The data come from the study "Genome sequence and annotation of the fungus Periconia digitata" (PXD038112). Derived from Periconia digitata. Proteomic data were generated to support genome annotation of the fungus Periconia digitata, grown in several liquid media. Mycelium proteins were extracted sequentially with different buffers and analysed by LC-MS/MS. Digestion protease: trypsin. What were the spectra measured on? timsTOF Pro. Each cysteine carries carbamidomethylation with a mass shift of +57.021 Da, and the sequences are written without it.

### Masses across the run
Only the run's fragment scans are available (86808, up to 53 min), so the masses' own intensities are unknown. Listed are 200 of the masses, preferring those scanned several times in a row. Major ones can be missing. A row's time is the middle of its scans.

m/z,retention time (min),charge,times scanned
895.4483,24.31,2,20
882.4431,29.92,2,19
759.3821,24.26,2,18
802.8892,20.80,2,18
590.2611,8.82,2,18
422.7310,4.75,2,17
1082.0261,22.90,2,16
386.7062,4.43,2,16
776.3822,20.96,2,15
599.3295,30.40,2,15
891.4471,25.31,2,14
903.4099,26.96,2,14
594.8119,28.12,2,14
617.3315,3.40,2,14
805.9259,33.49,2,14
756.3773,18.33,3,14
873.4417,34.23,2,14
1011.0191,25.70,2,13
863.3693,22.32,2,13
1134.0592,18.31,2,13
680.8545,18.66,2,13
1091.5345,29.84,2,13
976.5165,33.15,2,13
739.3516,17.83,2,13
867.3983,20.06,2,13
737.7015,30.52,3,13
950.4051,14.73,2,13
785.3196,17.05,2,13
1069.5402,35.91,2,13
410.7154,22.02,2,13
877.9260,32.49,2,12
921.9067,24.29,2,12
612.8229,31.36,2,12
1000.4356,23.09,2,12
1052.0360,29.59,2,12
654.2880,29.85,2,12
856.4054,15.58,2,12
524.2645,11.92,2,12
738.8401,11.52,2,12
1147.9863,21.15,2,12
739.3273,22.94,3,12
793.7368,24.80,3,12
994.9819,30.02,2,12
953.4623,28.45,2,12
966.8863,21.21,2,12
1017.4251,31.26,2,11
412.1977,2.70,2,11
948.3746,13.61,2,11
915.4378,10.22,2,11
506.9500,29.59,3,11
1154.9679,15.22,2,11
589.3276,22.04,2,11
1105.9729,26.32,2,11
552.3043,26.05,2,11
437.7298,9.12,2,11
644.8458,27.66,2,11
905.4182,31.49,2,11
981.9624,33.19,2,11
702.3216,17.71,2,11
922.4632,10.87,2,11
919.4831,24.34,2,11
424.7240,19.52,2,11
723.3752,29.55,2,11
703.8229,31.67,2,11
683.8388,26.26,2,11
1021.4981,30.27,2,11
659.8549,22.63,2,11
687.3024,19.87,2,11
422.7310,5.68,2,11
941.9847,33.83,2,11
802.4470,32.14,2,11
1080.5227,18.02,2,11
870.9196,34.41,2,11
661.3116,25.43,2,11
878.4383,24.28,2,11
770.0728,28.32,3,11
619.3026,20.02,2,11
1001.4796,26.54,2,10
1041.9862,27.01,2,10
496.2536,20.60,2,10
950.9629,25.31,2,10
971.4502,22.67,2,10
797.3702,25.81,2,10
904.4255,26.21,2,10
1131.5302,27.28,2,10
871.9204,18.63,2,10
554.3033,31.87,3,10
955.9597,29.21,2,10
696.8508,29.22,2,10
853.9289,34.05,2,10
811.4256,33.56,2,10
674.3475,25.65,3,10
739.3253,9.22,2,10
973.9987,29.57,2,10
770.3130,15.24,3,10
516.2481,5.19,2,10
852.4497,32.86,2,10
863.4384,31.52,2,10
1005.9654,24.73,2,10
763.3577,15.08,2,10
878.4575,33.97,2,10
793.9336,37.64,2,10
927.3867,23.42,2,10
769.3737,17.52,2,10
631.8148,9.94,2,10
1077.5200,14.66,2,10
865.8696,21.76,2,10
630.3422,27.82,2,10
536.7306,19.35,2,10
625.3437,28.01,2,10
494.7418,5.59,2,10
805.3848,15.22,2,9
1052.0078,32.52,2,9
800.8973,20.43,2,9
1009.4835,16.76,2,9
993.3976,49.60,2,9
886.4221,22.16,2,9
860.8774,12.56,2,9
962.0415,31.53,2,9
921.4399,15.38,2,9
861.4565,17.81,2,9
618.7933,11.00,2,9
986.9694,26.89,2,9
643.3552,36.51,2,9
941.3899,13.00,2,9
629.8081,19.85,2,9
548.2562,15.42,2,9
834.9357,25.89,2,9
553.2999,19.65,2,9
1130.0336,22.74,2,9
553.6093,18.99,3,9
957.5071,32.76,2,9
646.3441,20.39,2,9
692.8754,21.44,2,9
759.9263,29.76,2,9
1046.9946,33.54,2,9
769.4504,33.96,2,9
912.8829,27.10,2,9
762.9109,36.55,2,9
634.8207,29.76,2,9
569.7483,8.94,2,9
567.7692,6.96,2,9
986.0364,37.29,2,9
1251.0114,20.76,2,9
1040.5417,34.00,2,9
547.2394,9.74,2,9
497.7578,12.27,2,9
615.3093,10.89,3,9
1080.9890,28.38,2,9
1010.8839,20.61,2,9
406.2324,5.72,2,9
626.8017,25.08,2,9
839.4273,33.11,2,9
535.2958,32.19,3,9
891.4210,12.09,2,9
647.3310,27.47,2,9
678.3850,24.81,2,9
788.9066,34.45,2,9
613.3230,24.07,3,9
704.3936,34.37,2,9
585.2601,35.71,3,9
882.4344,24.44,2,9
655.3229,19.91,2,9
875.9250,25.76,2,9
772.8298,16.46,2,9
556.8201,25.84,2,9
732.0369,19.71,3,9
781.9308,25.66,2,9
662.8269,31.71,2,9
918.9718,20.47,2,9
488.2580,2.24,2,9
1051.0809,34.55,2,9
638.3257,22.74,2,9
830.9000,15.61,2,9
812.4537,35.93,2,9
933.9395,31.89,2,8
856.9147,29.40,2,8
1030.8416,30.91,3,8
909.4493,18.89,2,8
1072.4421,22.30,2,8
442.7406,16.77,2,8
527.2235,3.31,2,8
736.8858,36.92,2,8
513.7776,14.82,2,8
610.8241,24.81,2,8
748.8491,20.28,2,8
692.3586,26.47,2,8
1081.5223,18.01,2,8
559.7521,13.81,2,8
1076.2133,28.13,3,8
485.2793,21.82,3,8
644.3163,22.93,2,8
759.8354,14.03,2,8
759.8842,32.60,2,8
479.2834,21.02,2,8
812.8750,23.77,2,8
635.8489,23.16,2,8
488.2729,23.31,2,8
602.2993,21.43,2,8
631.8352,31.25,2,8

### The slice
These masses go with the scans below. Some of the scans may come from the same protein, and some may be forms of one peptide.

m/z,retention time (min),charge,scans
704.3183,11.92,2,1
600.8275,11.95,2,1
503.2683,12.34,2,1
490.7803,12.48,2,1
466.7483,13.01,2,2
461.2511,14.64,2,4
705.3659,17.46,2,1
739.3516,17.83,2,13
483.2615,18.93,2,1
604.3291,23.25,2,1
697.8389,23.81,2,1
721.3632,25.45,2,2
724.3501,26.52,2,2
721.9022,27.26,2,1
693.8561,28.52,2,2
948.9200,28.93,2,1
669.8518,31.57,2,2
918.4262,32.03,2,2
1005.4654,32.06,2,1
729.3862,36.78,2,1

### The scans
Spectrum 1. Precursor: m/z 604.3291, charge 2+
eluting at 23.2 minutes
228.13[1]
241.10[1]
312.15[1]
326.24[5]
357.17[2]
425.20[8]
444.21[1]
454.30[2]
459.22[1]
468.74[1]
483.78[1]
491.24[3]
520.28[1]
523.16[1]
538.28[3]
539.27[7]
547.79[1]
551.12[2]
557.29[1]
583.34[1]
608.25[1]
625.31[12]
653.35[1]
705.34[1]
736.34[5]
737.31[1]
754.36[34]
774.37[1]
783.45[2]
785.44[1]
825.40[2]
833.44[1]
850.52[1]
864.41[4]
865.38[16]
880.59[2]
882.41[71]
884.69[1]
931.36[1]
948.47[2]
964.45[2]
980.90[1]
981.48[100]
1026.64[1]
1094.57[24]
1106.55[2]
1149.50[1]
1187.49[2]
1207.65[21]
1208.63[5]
Matches:
  ILVQESIYDK (prob. 0.99)
What each peak is: 326.24 is b3 | 357.17 is int. VQE | 425.20 is y3 | 444.21 is int. VQES | 454.30 is b4 | 491.24 is y8++ | 520.28 is y4-H2O | 538.28 is y4 | 539.27 is y9-NH3++ | 547.79 is y9++ | 583.34 is b5 | 625.31 is y5 | 653.35 is b6-NH3 | 736.34 is y6-H2O | 754.36 is y6 | 783.45 is b7 | 864.41 is y7-H2O | 865.38 is y7-NH3 | 882.41 is y7 | 964.45 is y8-NH3 | 981.48 is y8 | 1094.57 is y9 | 1207.65 is prec

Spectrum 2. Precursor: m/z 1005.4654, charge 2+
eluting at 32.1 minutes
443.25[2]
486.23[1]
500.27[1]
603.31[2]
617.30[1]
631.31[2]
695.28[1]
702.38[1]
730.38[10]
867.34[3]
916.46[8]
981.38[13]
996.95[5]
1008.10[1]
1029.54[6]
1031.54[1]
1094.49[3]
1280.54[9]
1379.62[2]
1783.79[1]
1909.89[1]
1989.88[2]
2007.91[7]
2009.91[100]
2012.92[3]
Matches:
  LIESGMVWINSSNDSDSR (prob. 0.90)
What each peak is: 443.25 is b4 | 500.27 is b5 | 603.31 is a6 | 631.31 is b6 | 702.38 is a7 | 730.38 is b7 | 867.34 is y8 | 916.46 is b8 | 981.38 is y9 | 996.95 is prec-NH3++ | 1029.54 is b9 | 1280.54 is y11 | 1379.62 is y12 | 2009.91 is prec

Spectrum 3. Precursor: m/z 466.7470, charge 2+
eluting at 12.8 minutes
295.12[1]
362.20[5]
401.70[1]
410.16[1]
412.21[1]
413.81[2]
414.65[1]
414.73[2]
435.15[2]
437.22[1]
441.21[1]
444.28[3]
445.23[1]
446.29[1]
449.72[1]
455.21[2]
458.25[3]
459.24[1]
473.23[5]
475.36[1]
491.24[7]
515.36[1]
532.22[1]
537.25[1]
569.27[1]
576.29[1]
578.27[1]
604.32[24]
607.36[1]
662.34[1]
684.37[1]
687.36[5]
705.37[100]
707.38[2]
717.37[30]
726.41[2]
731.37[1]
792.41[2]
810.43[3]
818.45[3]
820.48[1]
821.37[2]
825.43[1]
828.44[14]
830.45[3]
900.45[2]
Matches:
  NITLETGGK (prob. 0.90)
What each peak is: 362.20 is y4 | 445.23 is int. TLET | 473.23 is y5-H2O | 491.24 is y5 | 604.32 is y6 | 687.36 is y7-H2O | 705.37 is y7 | 818.45 is y8

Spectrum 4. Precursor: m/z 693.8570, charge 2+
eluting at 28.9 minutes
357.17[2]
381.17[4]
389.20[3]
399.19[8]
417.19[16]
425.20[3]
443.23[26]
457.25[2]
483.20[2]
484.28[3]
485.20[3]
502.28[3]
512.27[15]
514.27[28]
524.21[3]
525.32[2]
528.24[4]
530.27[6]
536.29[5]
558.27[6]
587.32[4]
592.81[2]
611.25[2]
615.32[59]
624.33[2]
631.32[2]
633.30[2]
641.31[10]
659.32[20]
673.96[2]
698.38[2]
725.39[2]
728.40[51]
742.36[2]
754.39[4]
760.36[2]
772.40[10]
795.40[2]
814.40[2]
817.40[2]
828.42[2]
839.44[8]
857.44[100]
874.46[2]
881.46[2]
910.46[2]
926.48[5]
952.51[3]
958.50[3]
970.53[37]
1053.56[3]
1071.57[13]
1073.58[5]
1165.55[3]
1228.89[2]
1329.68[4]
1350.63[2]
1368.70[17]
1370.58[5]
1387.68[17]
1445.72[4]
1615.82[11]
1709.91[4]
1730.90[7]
Matches:
  SDLTIELTAPNGR (prob. 0.99)
What each peak is: 417.19 is b4 | 443.23 is y4 | 502.28 is a5 | 512.27 is b5-H2O | 514.27 is y5 | 530.27 is b5 | 536.29 is y10++ | 615.32 is y6 | 641.31 is b6-H2O | 659.32 is b6 | 728.40 is y7 | 754.39 is b7-H2O | 772.40 is b7 | 839.44 is y8-H2O | 857.44 is y8 | 926.48 is b9-H2O | 952.51 is y9-H2O | 970.53 is y9 | 1053.56 is y10-H2O | 1071.57 is y10

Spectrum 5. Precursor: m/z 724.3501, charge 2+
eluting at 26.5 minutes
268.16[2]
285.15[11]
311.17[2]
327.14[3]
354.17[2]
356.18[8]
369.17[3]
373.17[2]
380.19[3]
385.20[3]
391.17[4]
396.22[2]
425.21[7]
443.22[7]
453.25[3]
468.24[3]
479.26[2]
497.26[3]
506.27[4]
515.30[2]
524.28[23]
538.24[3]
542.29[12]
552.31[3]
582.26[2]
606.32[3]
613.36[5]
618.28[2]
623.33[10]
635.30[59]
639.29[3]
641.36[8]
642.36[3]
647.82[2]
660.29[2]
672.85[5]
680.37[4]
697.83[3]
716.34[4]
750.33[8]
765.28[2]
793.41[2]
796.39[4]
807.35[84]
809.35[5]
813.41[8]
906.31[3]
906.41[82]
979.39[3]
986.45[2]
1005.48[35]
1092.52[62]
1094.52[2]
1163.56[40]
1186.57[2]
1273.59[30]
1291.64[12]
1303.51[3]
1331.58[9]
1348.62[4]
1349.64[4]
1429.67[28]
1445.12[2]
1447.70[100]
Matches:
  VGQASVVGDPFEDK (prob. 0.99)
What each peak is: 285.15 is b3 | 356.18 is b4 | 369.17 is int. VGDP | 373.17 is y3-H2O | 425.21 is b5-H2O | 443.22 is b5 | 524.28 is b6-H2O | 538.24 is y4 | 542.29 is b6 | 613.36 is a7 | 618.28 is y5-NH3 | 635.30 is y5 | 641.36 is b7 | 680.37 is b8-H2O | 750.33 is y6 | 796.39 is b9-NH3 | 807.35 is y7 | 813.41 is b9 | 906.41 is y8 | 1005.48 is y9 | 1092.52 is y10 | 1163.56 is y11 | 1186.57 is b12 | 1273.59 is y12-H2O | 1348.62 is y13 | 1447.70 is prec

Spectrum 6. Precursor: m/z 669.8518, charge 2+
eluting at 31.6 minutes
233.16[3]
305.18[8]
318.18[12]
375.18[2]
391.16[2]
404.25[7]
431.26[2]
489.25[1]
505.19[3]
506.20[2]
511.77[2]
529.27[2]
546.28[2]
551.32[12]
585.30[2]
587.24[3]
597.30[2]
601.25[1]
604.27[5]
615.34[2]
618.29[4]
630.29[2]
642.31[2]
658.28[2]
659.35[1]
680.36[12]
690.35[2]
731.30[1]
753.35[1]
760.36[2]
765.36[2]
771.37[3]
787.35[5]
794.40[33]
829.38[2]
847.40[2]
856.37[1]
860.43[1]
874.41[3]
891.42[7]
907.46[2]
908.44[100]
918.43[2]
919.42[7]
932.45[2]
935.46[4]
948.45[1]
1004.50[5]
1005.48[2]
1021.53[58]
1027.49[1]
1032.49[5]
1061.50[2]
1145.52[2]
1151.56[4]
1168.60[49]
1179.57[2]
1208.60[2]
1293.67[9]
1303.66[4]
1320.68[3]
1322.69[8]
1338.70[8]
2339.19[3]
Matches:
  GLFINNEFVASK (prob. 0.99)
What each peak is: 305.18 is y3 | 318.18 is b3 | 404.25 is y4 | 431.26 is b4 | 489.25 is int. FINN | 551.32 is y5 | 642.31 is b6-NH3 | 659.35 is b6 | 680.36 is y6 | 771.37 is b7-NH3 | 794.40 is y7 | 891.42 is y8-NH3 | 907.46 is a8 | 908.44 is y8 | 918.43 is b8-NH3 | 935.46 is b8 | 1004.50 is y9-NH3 | 1021.53 is y9 | 1151.56 is y10-NH3 | 1168.60 is y10 | 1338.70 is prec

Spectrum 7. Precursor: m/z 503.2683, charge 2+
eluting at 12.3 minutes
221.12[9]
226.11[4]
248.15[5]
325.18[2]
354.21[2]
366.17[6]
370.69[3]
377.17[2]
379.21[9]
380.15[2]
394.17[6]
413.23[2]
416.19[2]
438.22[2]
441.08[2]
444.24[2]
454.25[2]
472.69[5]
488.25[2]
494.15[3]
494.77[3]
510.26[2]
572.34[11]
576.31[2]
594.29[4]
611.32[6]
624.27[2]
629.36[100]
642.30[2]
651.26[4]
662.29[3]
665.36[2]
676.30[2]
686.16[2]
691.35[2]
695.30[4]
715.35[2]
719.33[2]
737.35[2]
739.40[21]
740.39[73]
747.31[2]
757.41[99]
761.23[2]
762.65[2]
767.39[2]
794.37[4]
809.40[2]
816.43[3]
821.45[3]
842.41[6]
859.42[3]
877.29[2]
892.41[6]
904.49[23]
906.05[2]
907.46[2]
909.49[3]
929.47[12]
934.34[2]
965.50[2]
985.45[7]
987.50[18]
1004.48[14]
Matches:
  TFQGPQVTK (prob. 0.99)
What each peak is: 370.69 is y7-NH3++ | 377.17 is b3 | 379.21 is y7++ | 416.19 is b4-H2O | 572.34 is y5 | 629.36 is y6 | 739.40 is y7-H2O | 740.39 is y7-NH3 | 757.41 is y7 | 859.42 is b8 | 904.49 is y8

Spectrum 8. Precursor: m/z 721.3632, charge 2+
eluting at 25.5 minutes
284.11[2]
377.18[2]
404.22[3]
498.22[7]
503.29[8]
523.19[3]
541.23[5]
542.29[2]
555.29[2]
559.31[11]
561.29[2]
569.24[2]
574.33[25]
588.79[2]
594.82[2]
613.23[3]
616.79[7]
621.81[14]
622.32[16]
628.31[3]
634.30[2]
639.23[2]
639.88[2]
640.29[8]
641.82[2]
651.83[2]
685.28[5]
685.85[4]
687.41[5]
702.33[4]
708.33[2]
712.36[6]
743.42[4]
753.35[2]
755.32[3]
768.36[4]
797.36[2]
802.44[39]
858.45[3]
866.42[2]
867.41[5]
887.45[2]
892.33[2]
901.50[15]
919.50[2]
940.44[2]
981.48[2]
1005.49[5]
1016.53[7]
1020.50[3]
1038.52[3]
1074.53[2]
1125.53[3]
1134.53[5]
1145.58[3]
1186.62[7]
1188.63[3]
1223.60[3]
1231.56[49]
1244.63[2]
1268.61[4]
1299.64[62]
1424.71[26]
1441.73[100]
Matches:
  AAGPEDVDIAVSAAR (prob. 0.99)
What each peak is: 404.22 is y4 | 503.29 is y5 | 541.23 is b6 | 574.33 is y6 | 621.81 is y12++ | 622.32 is y12++ M+1 | 640.29 is b7 | 641.82 is y13-NH3++ | 685.85 is y14++ | 687.41 is y7 | 712.36 is prec-H2O++ | 755.32 is b8 | 802.44 is y8 | 901.50 is y9 | 1016.53 is y10 | 1020.50 is b11-H2O | 1038.52 is b11 | 1125.53 is b12 | 1145.58 is y11 | 1299.64 is y13 | 1441.73 is prec

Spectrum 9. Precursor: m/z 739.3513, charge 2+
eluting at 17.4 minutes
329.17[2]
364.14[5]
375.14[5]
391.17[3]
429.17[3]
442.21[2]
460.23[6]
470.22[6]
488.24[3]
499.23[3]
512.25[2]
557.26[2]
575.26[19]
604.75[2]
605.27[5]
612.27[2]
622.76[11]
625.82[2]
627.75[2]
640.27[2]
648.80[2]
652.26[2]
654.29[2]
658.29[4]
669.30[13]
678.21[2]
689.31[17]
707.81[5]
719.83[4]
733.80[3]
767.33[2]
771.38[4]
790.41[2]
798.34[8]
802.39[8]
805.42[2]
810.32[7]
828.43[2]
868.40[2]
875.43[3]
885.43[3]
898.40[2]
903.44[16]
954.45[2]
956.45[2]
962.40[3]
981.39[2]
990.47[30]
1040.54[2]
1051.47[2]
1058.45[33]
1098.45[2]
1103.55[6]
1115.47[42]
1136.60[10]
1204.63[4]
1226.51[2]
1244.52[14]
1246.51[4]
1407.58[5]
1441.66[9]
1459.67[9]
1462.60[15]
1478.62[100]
Matches:
  SGETLSTINPSDEK (prob. 0.99)
What each peak is: 375.14 is b4 | 470.22 is b5-H2O | 488.24 is b5 | 557.26 is b6-H2O | 575.26 is b6 | 658.29 is b7-H2O | 689.31 is y6 | 771.38 is b8-H2O | 802.39 is y7 | 885.43 is b9-H2O | 903.44 is b9 | 990.47 is y9 | 1103.55 is y10

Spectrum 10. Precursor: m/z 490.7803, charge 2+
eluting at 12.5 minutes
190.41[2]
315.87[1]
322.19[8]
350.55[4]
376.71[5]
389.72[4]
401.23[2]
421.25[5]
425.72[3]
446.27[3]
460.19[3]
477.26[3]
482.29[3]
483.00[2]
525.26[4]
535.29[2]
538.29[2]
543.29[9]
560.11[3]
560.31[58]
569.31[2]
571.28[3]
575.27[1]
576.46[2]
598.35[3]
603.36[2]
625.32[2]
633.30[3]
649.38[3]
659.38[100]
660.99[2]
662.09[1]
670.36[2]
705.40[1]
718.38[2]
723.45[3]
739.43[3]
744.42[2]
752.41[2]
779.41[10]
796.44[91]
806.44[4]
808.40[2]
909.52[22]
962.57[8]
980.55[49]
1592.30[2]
Matches:
  AIHVNLGTR (prob. 0.99)
What each peak is: 322.19 is b3 | 389.72 is y7-H2O++ | 421.25 is b4 | 446.27 is y4 | 535.29 is b5 | 543.29 is y5-NH3 | 560.31 is y5 | 659.38 is y6 | 705.40 is b7 | 779.41 is y7-NH3 | 796.44 is y7 | 806.44 is b8 | 909.52 is y8 | 980.55 is prec

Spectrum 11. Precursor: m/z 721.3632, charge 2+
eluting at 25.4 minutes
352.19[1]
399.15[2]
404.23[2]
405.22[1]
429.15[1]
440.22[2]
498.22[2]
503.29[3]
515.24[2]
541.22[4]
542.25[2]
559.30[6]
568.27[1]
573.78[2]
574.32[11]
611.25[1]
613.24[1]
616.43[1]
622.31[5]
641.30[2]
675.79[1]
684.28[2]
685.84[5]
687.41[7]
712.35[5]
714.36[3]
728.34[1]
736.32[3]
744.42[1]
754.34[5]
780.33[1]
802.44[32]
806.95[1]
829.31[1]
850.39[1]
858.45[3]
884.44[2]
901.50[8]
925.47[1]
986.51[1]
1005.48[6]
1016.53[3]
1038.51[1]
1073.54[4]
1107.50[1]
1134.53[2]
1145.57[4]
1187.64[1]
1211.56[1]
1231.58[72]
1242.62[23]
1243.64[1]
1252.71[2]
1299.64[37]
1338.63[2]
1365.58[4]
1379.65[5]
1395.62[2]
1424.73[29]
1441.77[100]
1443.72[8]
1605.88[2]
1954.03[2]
The same precursor as scan 8 and at about the same time. Shared peaks include scan 8's y6, y7, y8, y9, y10, y11, y13 and y14++.
Matches:
  AAGPEDVDIAVSAAR (prob. 0.99)
What each peak is: 399.15 is int. GPED | 404.23 is y4 | 503.29 is y5 | 541.22 is b6 | 574.32 is y6 | 685.84 is y14++ | 687.41 is y7 | 712.35 is prec-H2O++ | 802.44 is y8 | 850.39 is b9-H2O | 901.50 is y9 | 1016.53 is y10 | 1038.51 is b11 | 1145.57 is y11 | 1242.62 is y12 | 1299.64 is y13

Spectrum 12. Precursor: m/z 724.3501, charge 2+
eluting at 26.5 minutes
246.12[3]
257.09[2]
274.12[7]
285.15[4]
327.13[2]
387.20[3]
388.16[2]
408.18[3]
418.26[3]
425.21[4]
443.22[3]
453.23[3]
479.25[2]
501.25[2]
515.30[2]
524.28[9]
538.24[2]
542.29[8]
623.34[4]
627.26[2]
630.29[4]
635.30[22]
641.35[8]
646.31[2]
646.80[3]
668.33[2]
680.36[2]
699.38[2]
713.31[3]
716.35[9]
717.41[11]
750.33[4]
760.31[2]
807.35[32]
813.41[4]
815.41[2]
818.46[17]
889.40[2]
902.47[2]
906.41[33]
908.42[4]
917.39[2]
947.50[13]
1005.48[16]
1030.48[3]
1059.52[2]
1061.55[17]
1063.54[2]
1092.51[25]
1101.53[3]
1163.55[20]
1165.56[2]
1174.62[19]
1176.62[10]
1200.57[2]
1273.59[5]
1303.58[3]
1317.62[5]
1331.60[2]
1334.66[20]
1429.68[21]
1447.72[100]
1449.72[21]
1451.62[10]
The same precursor as scan 5 and at about the same time. Recurring here: scan 5's y4, y5, y6, y7, y8, y9, y10 and y11.
Matches:
  VGQASVVGDPFEDK (prob. 0.99)
What each peak is: 285.15 is b3 | 425.21 is b5-H2O | 443.22 is b5 | 524.28 is b6-H2O | 538.24 is y4 | 542.29 is b6 | 635.30 is y5 | 641.35 is b7 | 646.31 is y12++ | 750.33 is y6 | 807.35 is y7 | 813.41 is b9 | 889.40 is y8-NH3 | 906.41 is y8 | 1005.48 is y9 | 1092.51 is y10 | 1163.55 is y11 | 1273.59 is y12-H2O | 1331.60 is y13-NH3
Likely also present: ICLNETGELAVTK, 2+, precursor 724.37. Ions: 418.26 is y4 | 501.25 is b4 | 630.29 is b5 | 717.41 is y7 | 818.46 is y8 | 947.50 is y9 | 1030.48 is b9 | 1061.55 is y10 | 1174.62 is y11 | 1334.66 is y12

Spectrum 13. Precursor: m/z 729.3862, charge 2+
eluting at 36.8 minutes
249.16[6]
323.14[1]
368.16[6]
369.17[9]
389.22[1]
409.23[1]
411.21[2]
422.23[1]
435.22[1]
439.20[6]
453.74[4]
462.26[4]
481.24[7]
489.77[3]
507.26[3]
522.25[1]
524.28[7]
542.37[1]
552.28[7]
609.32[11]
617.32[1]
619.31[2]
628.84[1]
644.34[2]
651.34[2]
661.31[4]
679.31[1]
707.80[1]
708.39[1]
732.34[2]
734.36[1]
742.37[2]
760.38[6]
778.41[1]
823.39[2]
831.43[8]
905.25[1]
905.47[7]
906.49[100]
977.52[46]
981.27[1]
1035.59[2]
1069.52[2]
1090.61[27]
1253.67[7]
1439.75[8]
Matches:
  GFYIAPTVFTDVK (prob. 0.99)
What each peak is: 368.16 is b3 | 453.74 is y8++ | 462.26 is y4 | 481.24 is b4 | 524.28 is a5 | 552.28 is b5 | 609.32 is y5 | 661.31 is int. PTVFTD | 708.39 is y6 | 831.43 is b8-H2O | 906.49 is y8 | 977.52 is y9 | 1090.61 is y10 | 1253.67 is y11

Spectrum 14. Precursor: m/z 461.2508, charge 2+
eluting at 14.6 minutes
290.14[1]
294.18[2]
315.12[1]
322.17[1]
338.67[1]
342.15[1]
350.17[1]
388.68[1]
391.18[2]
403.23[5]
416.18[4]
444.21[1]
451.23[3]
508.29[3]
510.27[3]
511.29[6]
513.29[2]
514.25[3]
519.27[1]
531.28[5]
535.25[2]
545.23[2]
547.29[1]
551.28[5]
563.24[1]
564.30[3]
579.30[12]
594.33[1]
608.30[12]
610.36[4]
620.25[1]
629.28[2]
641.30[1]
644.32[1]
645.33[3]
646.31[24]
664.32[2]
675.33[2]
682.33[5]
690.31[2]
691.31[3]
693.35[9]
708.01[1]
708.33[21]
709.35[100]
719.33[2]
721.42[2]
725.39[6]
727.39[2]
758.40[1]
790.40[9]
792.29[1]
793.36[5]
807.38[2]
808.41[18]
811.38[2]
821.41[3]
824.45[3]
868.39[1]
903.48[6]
Matches:
  LVTGGEAFK (prob. 0.99)
What each peak is: 294.18 is y2 | 551.28 is y5 | 608.30 is y6 | 709.35 is y7 | 790.40 is y8-H2O | 808.41 is y8

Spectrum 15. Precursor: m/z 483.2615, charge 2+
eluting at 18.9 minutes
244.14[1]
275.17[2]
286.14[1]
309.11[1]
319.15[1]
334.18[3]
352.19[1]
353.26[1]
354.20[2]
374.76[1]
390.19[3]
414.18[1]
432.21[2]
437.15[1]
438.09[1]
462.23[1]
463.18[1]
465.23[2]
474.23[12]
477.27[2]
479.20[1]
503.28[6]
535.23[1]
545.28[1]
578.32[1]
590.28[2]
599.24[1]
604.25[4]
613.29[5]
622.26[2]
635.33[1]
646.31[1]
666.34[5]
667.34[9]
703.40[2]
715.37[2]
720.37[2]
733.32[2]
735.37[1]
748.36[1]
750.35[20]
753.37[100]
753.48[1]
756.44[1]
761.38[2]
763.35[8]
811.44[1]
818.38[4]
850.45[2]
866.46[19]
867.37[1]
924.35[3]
Matches:
  VLSYIDAGK (prob. 0.99)
What each peak is: 275.17 is y3 | 477.27 is int. LSYI | 503.28 is y5 | 666.34 is y6 | 753.37 is y7 | 866.46 is y8
Likely also present: TIHFFGDK, 2+, precursor 482.74. Ions: 352.19 is b3 | 613.29 is y5 | 750.35 is y6 | 818.38 is b7

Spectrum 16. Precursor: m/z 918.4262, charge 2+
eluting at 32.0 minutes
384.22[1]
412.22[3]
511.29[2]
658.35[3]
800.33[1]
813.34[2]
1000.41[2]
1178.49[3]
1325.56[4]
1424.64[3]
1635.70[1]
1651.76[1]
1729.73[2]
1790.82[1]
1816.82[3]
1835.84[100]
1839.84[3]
Matches:
  SPNIVFDDCDLDQAVK (prob. 0.90)
What each peak is: 384.22 is a4 | 412.22 is b4 | 511.29 is b5 | 658.35 is b6 | 1178.49 is y10 | 1325.56 is y11 | 1424.64 is y12 | 1651.76 is y14 | 1835.84 is prec

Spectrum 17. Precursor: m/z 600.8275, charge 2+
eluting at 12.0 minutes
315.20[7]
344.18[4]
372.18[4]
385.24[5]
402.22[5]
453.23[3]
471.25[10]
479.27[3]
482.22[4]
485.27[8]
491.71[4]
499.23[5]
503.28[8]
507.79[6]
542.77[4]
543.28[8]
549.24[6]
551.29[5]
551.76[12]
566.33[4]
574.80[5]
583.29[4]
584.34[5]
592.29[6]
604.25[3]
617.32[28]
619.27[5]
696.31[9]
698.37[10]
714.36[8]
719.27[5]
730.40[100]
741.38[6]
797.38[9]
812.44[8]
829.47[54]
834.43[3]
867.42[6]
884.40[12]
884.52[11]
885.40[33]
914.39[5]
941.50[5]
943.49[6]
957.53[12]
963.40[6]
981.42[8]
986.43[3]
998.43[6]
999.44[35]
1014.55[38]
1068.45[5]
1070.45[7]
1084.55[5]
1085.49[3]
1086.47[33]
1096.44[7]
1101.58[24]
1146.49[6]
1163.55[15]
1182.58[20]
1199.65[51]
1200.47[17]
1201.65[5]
Matches:
  VSGQVINTSPAK (prob. 0.99)
What each peak is: 315.20 is y3 | 372.18 is b4 | 453.23 is b5-H2O | 471.25 is b5 | 479.27 is y9++ | 485.27 is y5-H2O | 503.28 is y5 | 507.79 is y10++ | 551.29 is y11++ | 566.33 is b6-H2O | 584.34 is b6 | 617.32 is y6 | 698.37 is b7 | 730.40 is y7 | 812.44 is y8-NH3 | 829.47 is y8 | 957.53 is y9 | 1014.55 is y10 | 1084.55 is y11-NH3 | 1101.58 is y11

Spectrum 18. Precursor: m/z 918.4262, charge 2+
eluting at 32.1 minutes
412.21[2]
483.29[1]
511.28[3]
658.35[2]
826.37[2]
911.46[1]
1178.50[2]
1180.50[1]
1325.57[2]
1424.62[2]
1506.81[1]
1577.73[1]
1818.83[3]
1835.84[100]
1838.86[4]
Same precursor as scan 16 and at about the same time. Shared peaks include that scan's b4, b5, b6, y10, y11 and y12.
Matches:
  SPNIVFDDCDLDQAVK (prob. 0.60)
What each peak is: 412.21 is b4 | 483.29 is a5 | 511.28 is b5 | 658.35 is b6 | 826.37 is y14++ | 1178.50 is y10 | 1325.57 is y11 | 1424.62 is y12 | 1835.84 is prec

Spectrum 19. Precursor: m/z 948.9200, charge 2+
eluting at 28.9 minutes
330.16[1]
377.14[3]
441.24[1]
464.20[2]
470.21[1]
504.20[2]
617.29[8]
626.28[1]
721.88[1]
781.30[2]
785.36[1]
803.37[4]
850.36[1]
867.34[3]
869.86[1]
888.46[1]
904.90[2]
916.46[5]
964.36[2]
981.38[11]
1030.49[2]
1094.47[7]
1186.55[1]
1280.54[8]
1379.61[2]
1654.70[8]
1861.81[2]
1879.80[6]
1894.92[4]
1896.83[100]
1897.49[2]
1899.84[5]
Against scan 2, this peptide measures about 113.09 Da lighter. Recurring here: scan 2's y8, y9, y11 and y12. Moved by the same mass: scan 2's b4 to 330.16 (b3 here), b7 to 617.29 (b6 here), b8 to 803.37 (b7 here), b9 to 916.46 (b8 here).
Matches:
  IESGMVWINSSNDSDSR (prob. 0.99)
What each peak is: 330.16 is b3 | 464.20 is y4 | 617.29 is b6 | 785.36 is b7-H2O | 803.37 is b7 | 867.34 is y8 | 888.46 is a8 | 916.46 is b8 | 964.36 is y9-NH3 | 981.38 is y9 | 1030.49 is b9 | 1094.47 is y10 | 1186.55 is b11-H2O | 1280.54 is y11 | 1379.61 is y12 | 1654.70 is y15 | 1896.83 is prec

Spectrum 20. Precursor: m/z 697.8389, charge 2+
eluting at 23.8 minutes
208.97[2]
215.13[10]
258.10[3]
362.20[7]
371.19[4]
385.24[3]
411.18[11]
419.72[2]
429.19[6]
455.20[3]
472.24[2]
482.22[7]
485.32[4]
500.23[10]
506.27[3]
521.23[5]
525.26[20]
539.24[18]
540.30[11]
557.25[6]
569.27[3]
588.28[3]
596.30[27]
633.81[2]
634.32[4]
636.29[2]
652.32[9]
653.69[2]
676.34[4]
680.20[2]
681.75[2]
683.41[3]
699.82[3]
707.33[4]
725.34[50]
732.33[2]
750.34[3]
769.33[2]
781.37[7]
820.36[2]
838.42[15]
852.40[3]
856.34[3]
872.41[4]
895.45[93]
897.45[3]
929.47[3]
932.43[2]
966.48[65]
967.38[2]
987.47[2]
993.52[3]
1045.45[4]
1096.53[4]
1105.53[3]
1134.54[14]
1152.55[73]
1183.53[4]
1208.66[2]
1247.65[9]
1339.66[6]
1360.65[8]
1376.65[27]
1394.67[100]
Matches:
  ELGEAGLEAYTNK (prob. 0.99)
What each peak is: 215.13 is a2 | 362.20 is y3 | 371.19 is int. LGEA | 411.18 is b4-H2O | 419.72 is y7++ | 429.19 is b4 | 472.24 is a5 | 482.22 is b5-H2O | 500.23 is b5 | 525.26 is y4 | 539.24 is b6-H2O | 557.25 is b6 | 596.30 is y5 | 652.32 is b7-H2O | 707.33 is y6-H2O | 725.34 is y6 | 781.37 is b8-H2O | 838.42 is y7 | 852.40 is b9-H2O | 895.45 is y8 | 966.48 is y9 | 1134.54 is b11 | 1152.55 is y11 | 1394.67 is prec

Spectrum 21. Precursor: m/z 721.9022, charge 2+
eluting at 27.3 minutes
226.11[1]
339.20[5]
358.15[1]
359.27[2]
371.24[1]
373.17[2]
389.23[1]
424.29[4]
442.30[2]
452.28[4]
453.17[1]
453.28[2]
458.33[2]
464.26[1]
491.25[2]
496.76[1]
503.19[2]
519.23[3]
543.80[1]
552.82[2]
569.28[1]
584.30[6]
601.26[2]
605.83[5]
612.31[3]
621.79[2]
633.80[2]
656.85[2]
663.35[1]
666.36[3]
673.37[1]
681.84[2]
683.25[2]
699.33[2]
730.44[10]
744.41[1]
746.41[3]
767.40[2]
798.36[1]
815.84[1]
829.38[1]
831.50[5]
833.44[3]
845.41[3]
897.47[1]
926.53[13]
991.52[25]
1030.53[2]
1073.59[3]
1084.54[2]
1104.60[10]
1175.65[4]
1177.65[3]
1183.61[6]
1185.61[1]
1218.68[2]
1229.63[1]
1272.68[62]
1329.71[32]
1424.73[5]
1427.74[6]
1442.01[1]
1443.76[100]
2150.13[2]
Matches:
  IGPAICTGNTVVIK (prob. 0.99)
What each peak is: 339.20 is b4 | 359.27 is y3 | 452.28 is b5 | 458.33 is y4 | 543.80 is y10-H2O++ | 552.82 is y10++ | 612.31 is b6 | 656.85 is y13-NH3++ | 730.44 is y7 | 831.50 is y8 | 991.52 is y9 | 1084.54 is b11 | 1104.60 is y10 | 1175.65 is y11 | 1183.61 is b12 | 1272.68 is y12 | 1329.71 is y13

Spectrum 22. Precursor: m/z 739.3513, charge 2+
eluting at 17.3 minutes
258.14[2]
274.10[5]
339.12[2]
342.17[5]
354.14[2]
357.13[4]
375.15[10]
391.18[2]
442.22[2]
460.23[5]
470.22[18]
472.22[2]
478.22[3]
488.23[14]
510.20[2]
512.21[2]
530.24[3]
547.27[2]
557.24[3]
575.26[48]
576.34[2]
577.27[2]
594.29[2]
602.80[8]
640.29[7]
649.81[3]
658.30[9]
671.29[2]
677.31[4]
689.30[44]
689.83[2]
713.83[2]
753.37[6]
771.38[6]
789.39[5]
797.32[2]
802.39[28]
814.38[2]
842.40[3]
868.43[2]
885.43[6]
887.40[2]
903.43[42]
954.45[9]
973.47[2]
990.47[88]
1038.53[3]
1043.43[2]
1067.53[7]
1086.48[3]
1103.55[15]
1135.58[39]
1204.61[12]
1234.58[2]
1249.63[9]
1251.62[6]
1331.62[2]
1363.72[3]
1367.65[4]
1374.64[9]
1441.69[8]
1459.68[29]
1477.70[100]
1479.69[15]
Same precursor as scan 9 and at about the same time. Shared peaks include scan 9's b4, b5, b6, b9, y6, y7, y9 and y10.
Matches:
  SGETLSTINPSDEK (prob. 0.99)
What each peak is: 258.14 is y2-H2O | 274.10 is b3 | 357.13 is b4-H2O | 375.15 is b4 | 391.18 is y3 | 460.23 is a5 | 470.22 is b5-H2O | 478.22 is y4 | 488.23 is b5 | 547.27 is a6 | 557.24 is b6-H2O | 575.26 is b6 | 594.29 is y11-NH3++ | 602.80 is y11++ | 658.30 is b7-H2O | 671.29 is y6-H2O | 689.30 is y6 | 771.38 is b8-H2O | 789.39 is b8 | 802.39 is y7 | 885.43 is b9-H2O | 903.43 is b9 | 990.47 is y9 | 1103.55 is y10 | 1204.61 is y11 | 1331.62 is b13

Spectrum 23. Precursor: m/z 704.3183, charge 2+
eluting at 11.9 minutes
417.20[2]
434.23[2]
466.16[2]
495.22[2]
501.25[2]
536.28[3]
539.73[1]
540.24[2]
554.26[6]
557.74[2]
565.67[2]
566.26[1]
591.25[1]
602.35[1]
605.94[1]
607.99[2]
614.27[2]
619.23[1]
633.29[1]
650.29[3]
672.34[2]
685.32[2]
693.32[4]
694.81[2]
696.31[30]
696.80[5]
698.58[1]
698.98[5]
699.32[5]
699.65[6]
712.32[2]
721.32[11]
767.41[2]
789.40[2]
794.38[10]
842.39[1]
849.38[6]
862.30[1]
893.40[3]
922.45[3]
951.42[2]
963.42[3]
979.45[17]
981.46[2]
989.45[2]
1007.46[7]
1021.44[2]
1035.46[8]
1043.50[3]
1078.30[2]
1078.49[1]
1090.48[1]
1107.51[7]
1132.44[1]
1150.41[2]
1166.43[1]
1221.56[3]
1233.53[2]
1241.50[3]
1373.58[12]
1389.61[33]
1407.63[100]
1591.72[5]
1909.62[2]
Matches:
  WNQGQVCTATSR (prob. 0.99)
What each peak is: 417.20 is y4-NH3 | 434.23 is y4 | 554.26 is y10++ | 614.27 is b5 | 696.31 is b6-NH3 | 794.38 is y7 | 922.45 is y8 | 979.45 is y9 | 1090.48 is y10-NH3 | 1107.51 is y10 | 1221.56 is y11 | 1233.53 is b11 | 1407.63 is prec

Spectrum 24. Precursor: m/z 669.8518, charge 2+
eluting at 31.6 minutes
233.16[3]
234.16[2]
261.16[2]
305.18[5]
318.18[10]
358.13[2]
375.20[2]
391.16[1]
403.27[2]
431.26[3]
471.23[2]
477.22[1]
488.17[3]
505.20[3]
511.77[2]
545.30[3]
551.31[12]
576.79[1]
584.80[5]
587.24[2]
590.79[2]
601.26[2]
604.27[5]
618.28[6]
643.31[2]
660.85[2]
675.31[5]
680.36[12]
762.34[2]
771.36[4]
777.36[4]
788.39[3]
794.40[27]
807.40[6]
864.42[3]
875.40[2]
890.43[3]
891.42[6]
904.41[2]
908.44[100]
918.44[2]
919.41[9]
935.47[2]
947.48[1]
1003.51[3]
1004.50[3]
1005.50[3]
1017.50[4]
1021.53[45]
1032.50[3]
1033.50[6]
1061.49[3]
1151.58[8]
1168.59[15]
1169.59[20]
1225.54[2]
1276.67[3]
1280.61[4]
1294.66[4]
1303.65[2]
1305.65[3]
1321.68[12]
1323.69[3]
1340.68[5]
The same precursor as scan 6 and at about the same time. Recurring here: that scan's b8, y3, y5, y6, y7, y8, y9 and y10.
Matches:
  GLFINNEFVASK (prob. 0.99)
What each peak is: 233.16 is int. LF-CO | 261.16 is int. LF | 305.18 is y3 | 318.18 is b3 | 358.13 is int. NNE | 375.20 is int. FIN | 391.16 is int. NEF | 403.27 is a4 | 431.26 is b4 | 505.20 is int. NNEF | 545.30 is b5 | 551.31 is y5 | 584.80 is y10++ | 660.85 is prec-H2O++ | 680.36 is y6 | 771.36 is b7-NH3 | 777.36 is y7-NH3 | 788.39 is b7 | 794.40 is y7 | 890.43 is y8-H2O | 891.42 is y8-NH3 | 908.44 is y8 | 918.44 is b8-NH3 | 935.47 is b8 | 1003.51 is y9-H2O | 1004.50 is y9-NH3 | 1005.50 is y9-NH3 M+1 | 1017.50 is b9-NH3 | 1021.53 is y9 | 1151.58 is y10-NH3 | 1168.59 is y10 | 1169.59 is y10 M+1

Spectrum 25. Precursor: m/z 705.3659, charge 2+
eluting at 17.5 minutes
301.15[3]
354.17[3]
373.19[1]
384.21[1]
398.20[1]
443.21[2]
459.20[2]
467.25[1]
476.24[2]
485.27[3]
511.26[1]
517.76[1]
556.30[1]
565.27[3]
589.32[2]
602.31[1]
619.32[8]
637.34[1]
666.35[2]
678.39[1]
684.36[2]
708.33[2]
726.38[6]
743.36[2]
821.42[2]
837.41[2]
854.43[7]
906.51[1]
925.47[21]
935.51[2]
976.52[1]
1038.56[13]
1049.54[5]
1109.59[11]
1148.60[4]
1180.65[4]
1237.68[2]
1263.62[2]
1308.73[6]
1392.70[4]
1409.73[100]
Matches:
  TAGAALAQHLDVDK (prob. 0.99)
What each peak is: 301.15 is b4 | 354.17 is b5-H2O | 443.21 is int. LDVD | 459.20 is y4-NH3 | 467.25 is b6-H2O | 476.24 is y4 | 485.27 is b6 | 511.26 is y9-NH3++ | 556.30 is b7 | 589.32 is y5 | 619.32 is y12++ | 666.35 is b8-H2O | 684.36 is b8 | 726.38 is y6 | 821.42 is b9 | 837.41 is y7-NH3 | 854.43 is y7 | 925.47 is y8 | 1038.56 is y9 | 1049.54 is b11 | 1109.59 is y10 | 1148.60 is b12 | 1180.65 is y11 | 1237.68 is y12 | 1263.62 is b13 | 1409.73 is prec

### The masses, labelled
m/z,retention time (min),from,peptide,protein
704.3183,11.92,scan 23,WNQGQVCTATSR,aldehyde dehydrogenase (NAD(+)) (A0A9W4UIK8)
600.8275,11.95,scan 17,VSGQVINTSPAK,aldehyde dehydrogenase (NAD(+)) (A0A9W4UIK8)
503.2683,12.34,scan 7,TFQGPQVTK,aldehyde dehydrogenase (NAD(+)) (A0A9W4UIK8)
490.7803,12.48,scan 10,AIHVNLGTR,aldehyde dehydrogenase (NAD(+)) (A0A9W4UIK8)
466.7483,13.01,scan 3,NITLETGGK,aldehyde dehydrogenase (NAD(+)) (A0A9W4UIK8)
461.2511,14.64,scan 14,LVTGGEAFK,aldehyde dehydrogenase (NAD(+)) (A0A9W4UIK8)
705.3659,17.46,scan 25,TAGAALAQHLDVDK,aldehyde dehydrogenase (NAD(+)) (A0A9W4UIK8)
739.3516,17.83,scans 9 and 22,SGETLSTINPSDEK,aldehyde dehydrogenase (NAD(+)) (A0A9W4UIK8)
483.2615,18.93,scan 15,VLSYIDAGK,aldehyde dehydrogenase (NAD(+)) (A0A9W4UIK8)
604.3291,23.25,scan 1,ILVQESIYDK,aldehyde dehydrogenase (NAD(+)) (A0A9W4UIK8)
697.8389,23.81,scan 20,ELGEAGLEAYTNK,aldehyde dehydrogenase (NAD(+)) (A0A9W4UIK8)
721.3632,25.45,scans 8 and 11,AAGPEDVDIAVSAAR,aldehyde dehydrogenase (NAD(+)) (A0A9W4UIK8)
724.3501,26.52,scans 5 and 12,VGQASVVGDPFEDK,aldehyde dehydrogenase (NAD(+)) (A0A9W4UIK8)
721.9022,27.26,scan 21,IGPAICTGNTVVIK,aldehyde dehydrogenase (NAD(+)) (A0A9W4UIK8)
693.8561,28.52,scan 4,SDLTIELTAPNGR,aldehyde dehydrogenase (NAD(+)) (A0A9W4UIK8)
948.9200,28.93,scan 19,IESGMVWINSSNDSDSR,aldehyde dehydrogenase (NAD(+)) (A0A9W4UIK8)
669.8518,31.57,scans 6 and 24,GLFINNEFVASK,aldehyde dehydrogenase (NAD(+)) (A0A9W4UIK8)
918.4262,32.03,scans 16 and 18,SPNIVFDDCDLDQAVK,aldehyde dehydrogenase (NAD(+)) (A0A9W4UIK8)
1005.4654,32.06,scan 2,LIESGMVWINSSNDSDSR,aldehyde dehydrogenase (NAD(+)) (A0A9W4UIK8)
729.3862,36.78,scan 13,GFYIAPTVFTDVK,aldehyde dehydrogenase (NAD(+)) (A0A9W4UIK8)

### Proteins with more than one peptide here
- Scans 1, 2, 3, 4, 5, 6, 7, 8, 9, 10, 11, 12, 13, 14, 15, 16, 17, 19, 20, 21, 22, 23, 24 and 25: 20 peptides of aldehyde dehydrogenase (NAD(+)) (PDIGIT_LOCUS9962, A0A9W4UIK8). These scans cover residues 45-57, 64-89, 96-110, 181-192, 221-234, 269-282, 305-329, 337-358, 367-389, 395-403, 409-417, 423-435, 490-507, 521-533 and 535-543 of its 544 residues. Scan 18 may belong here too.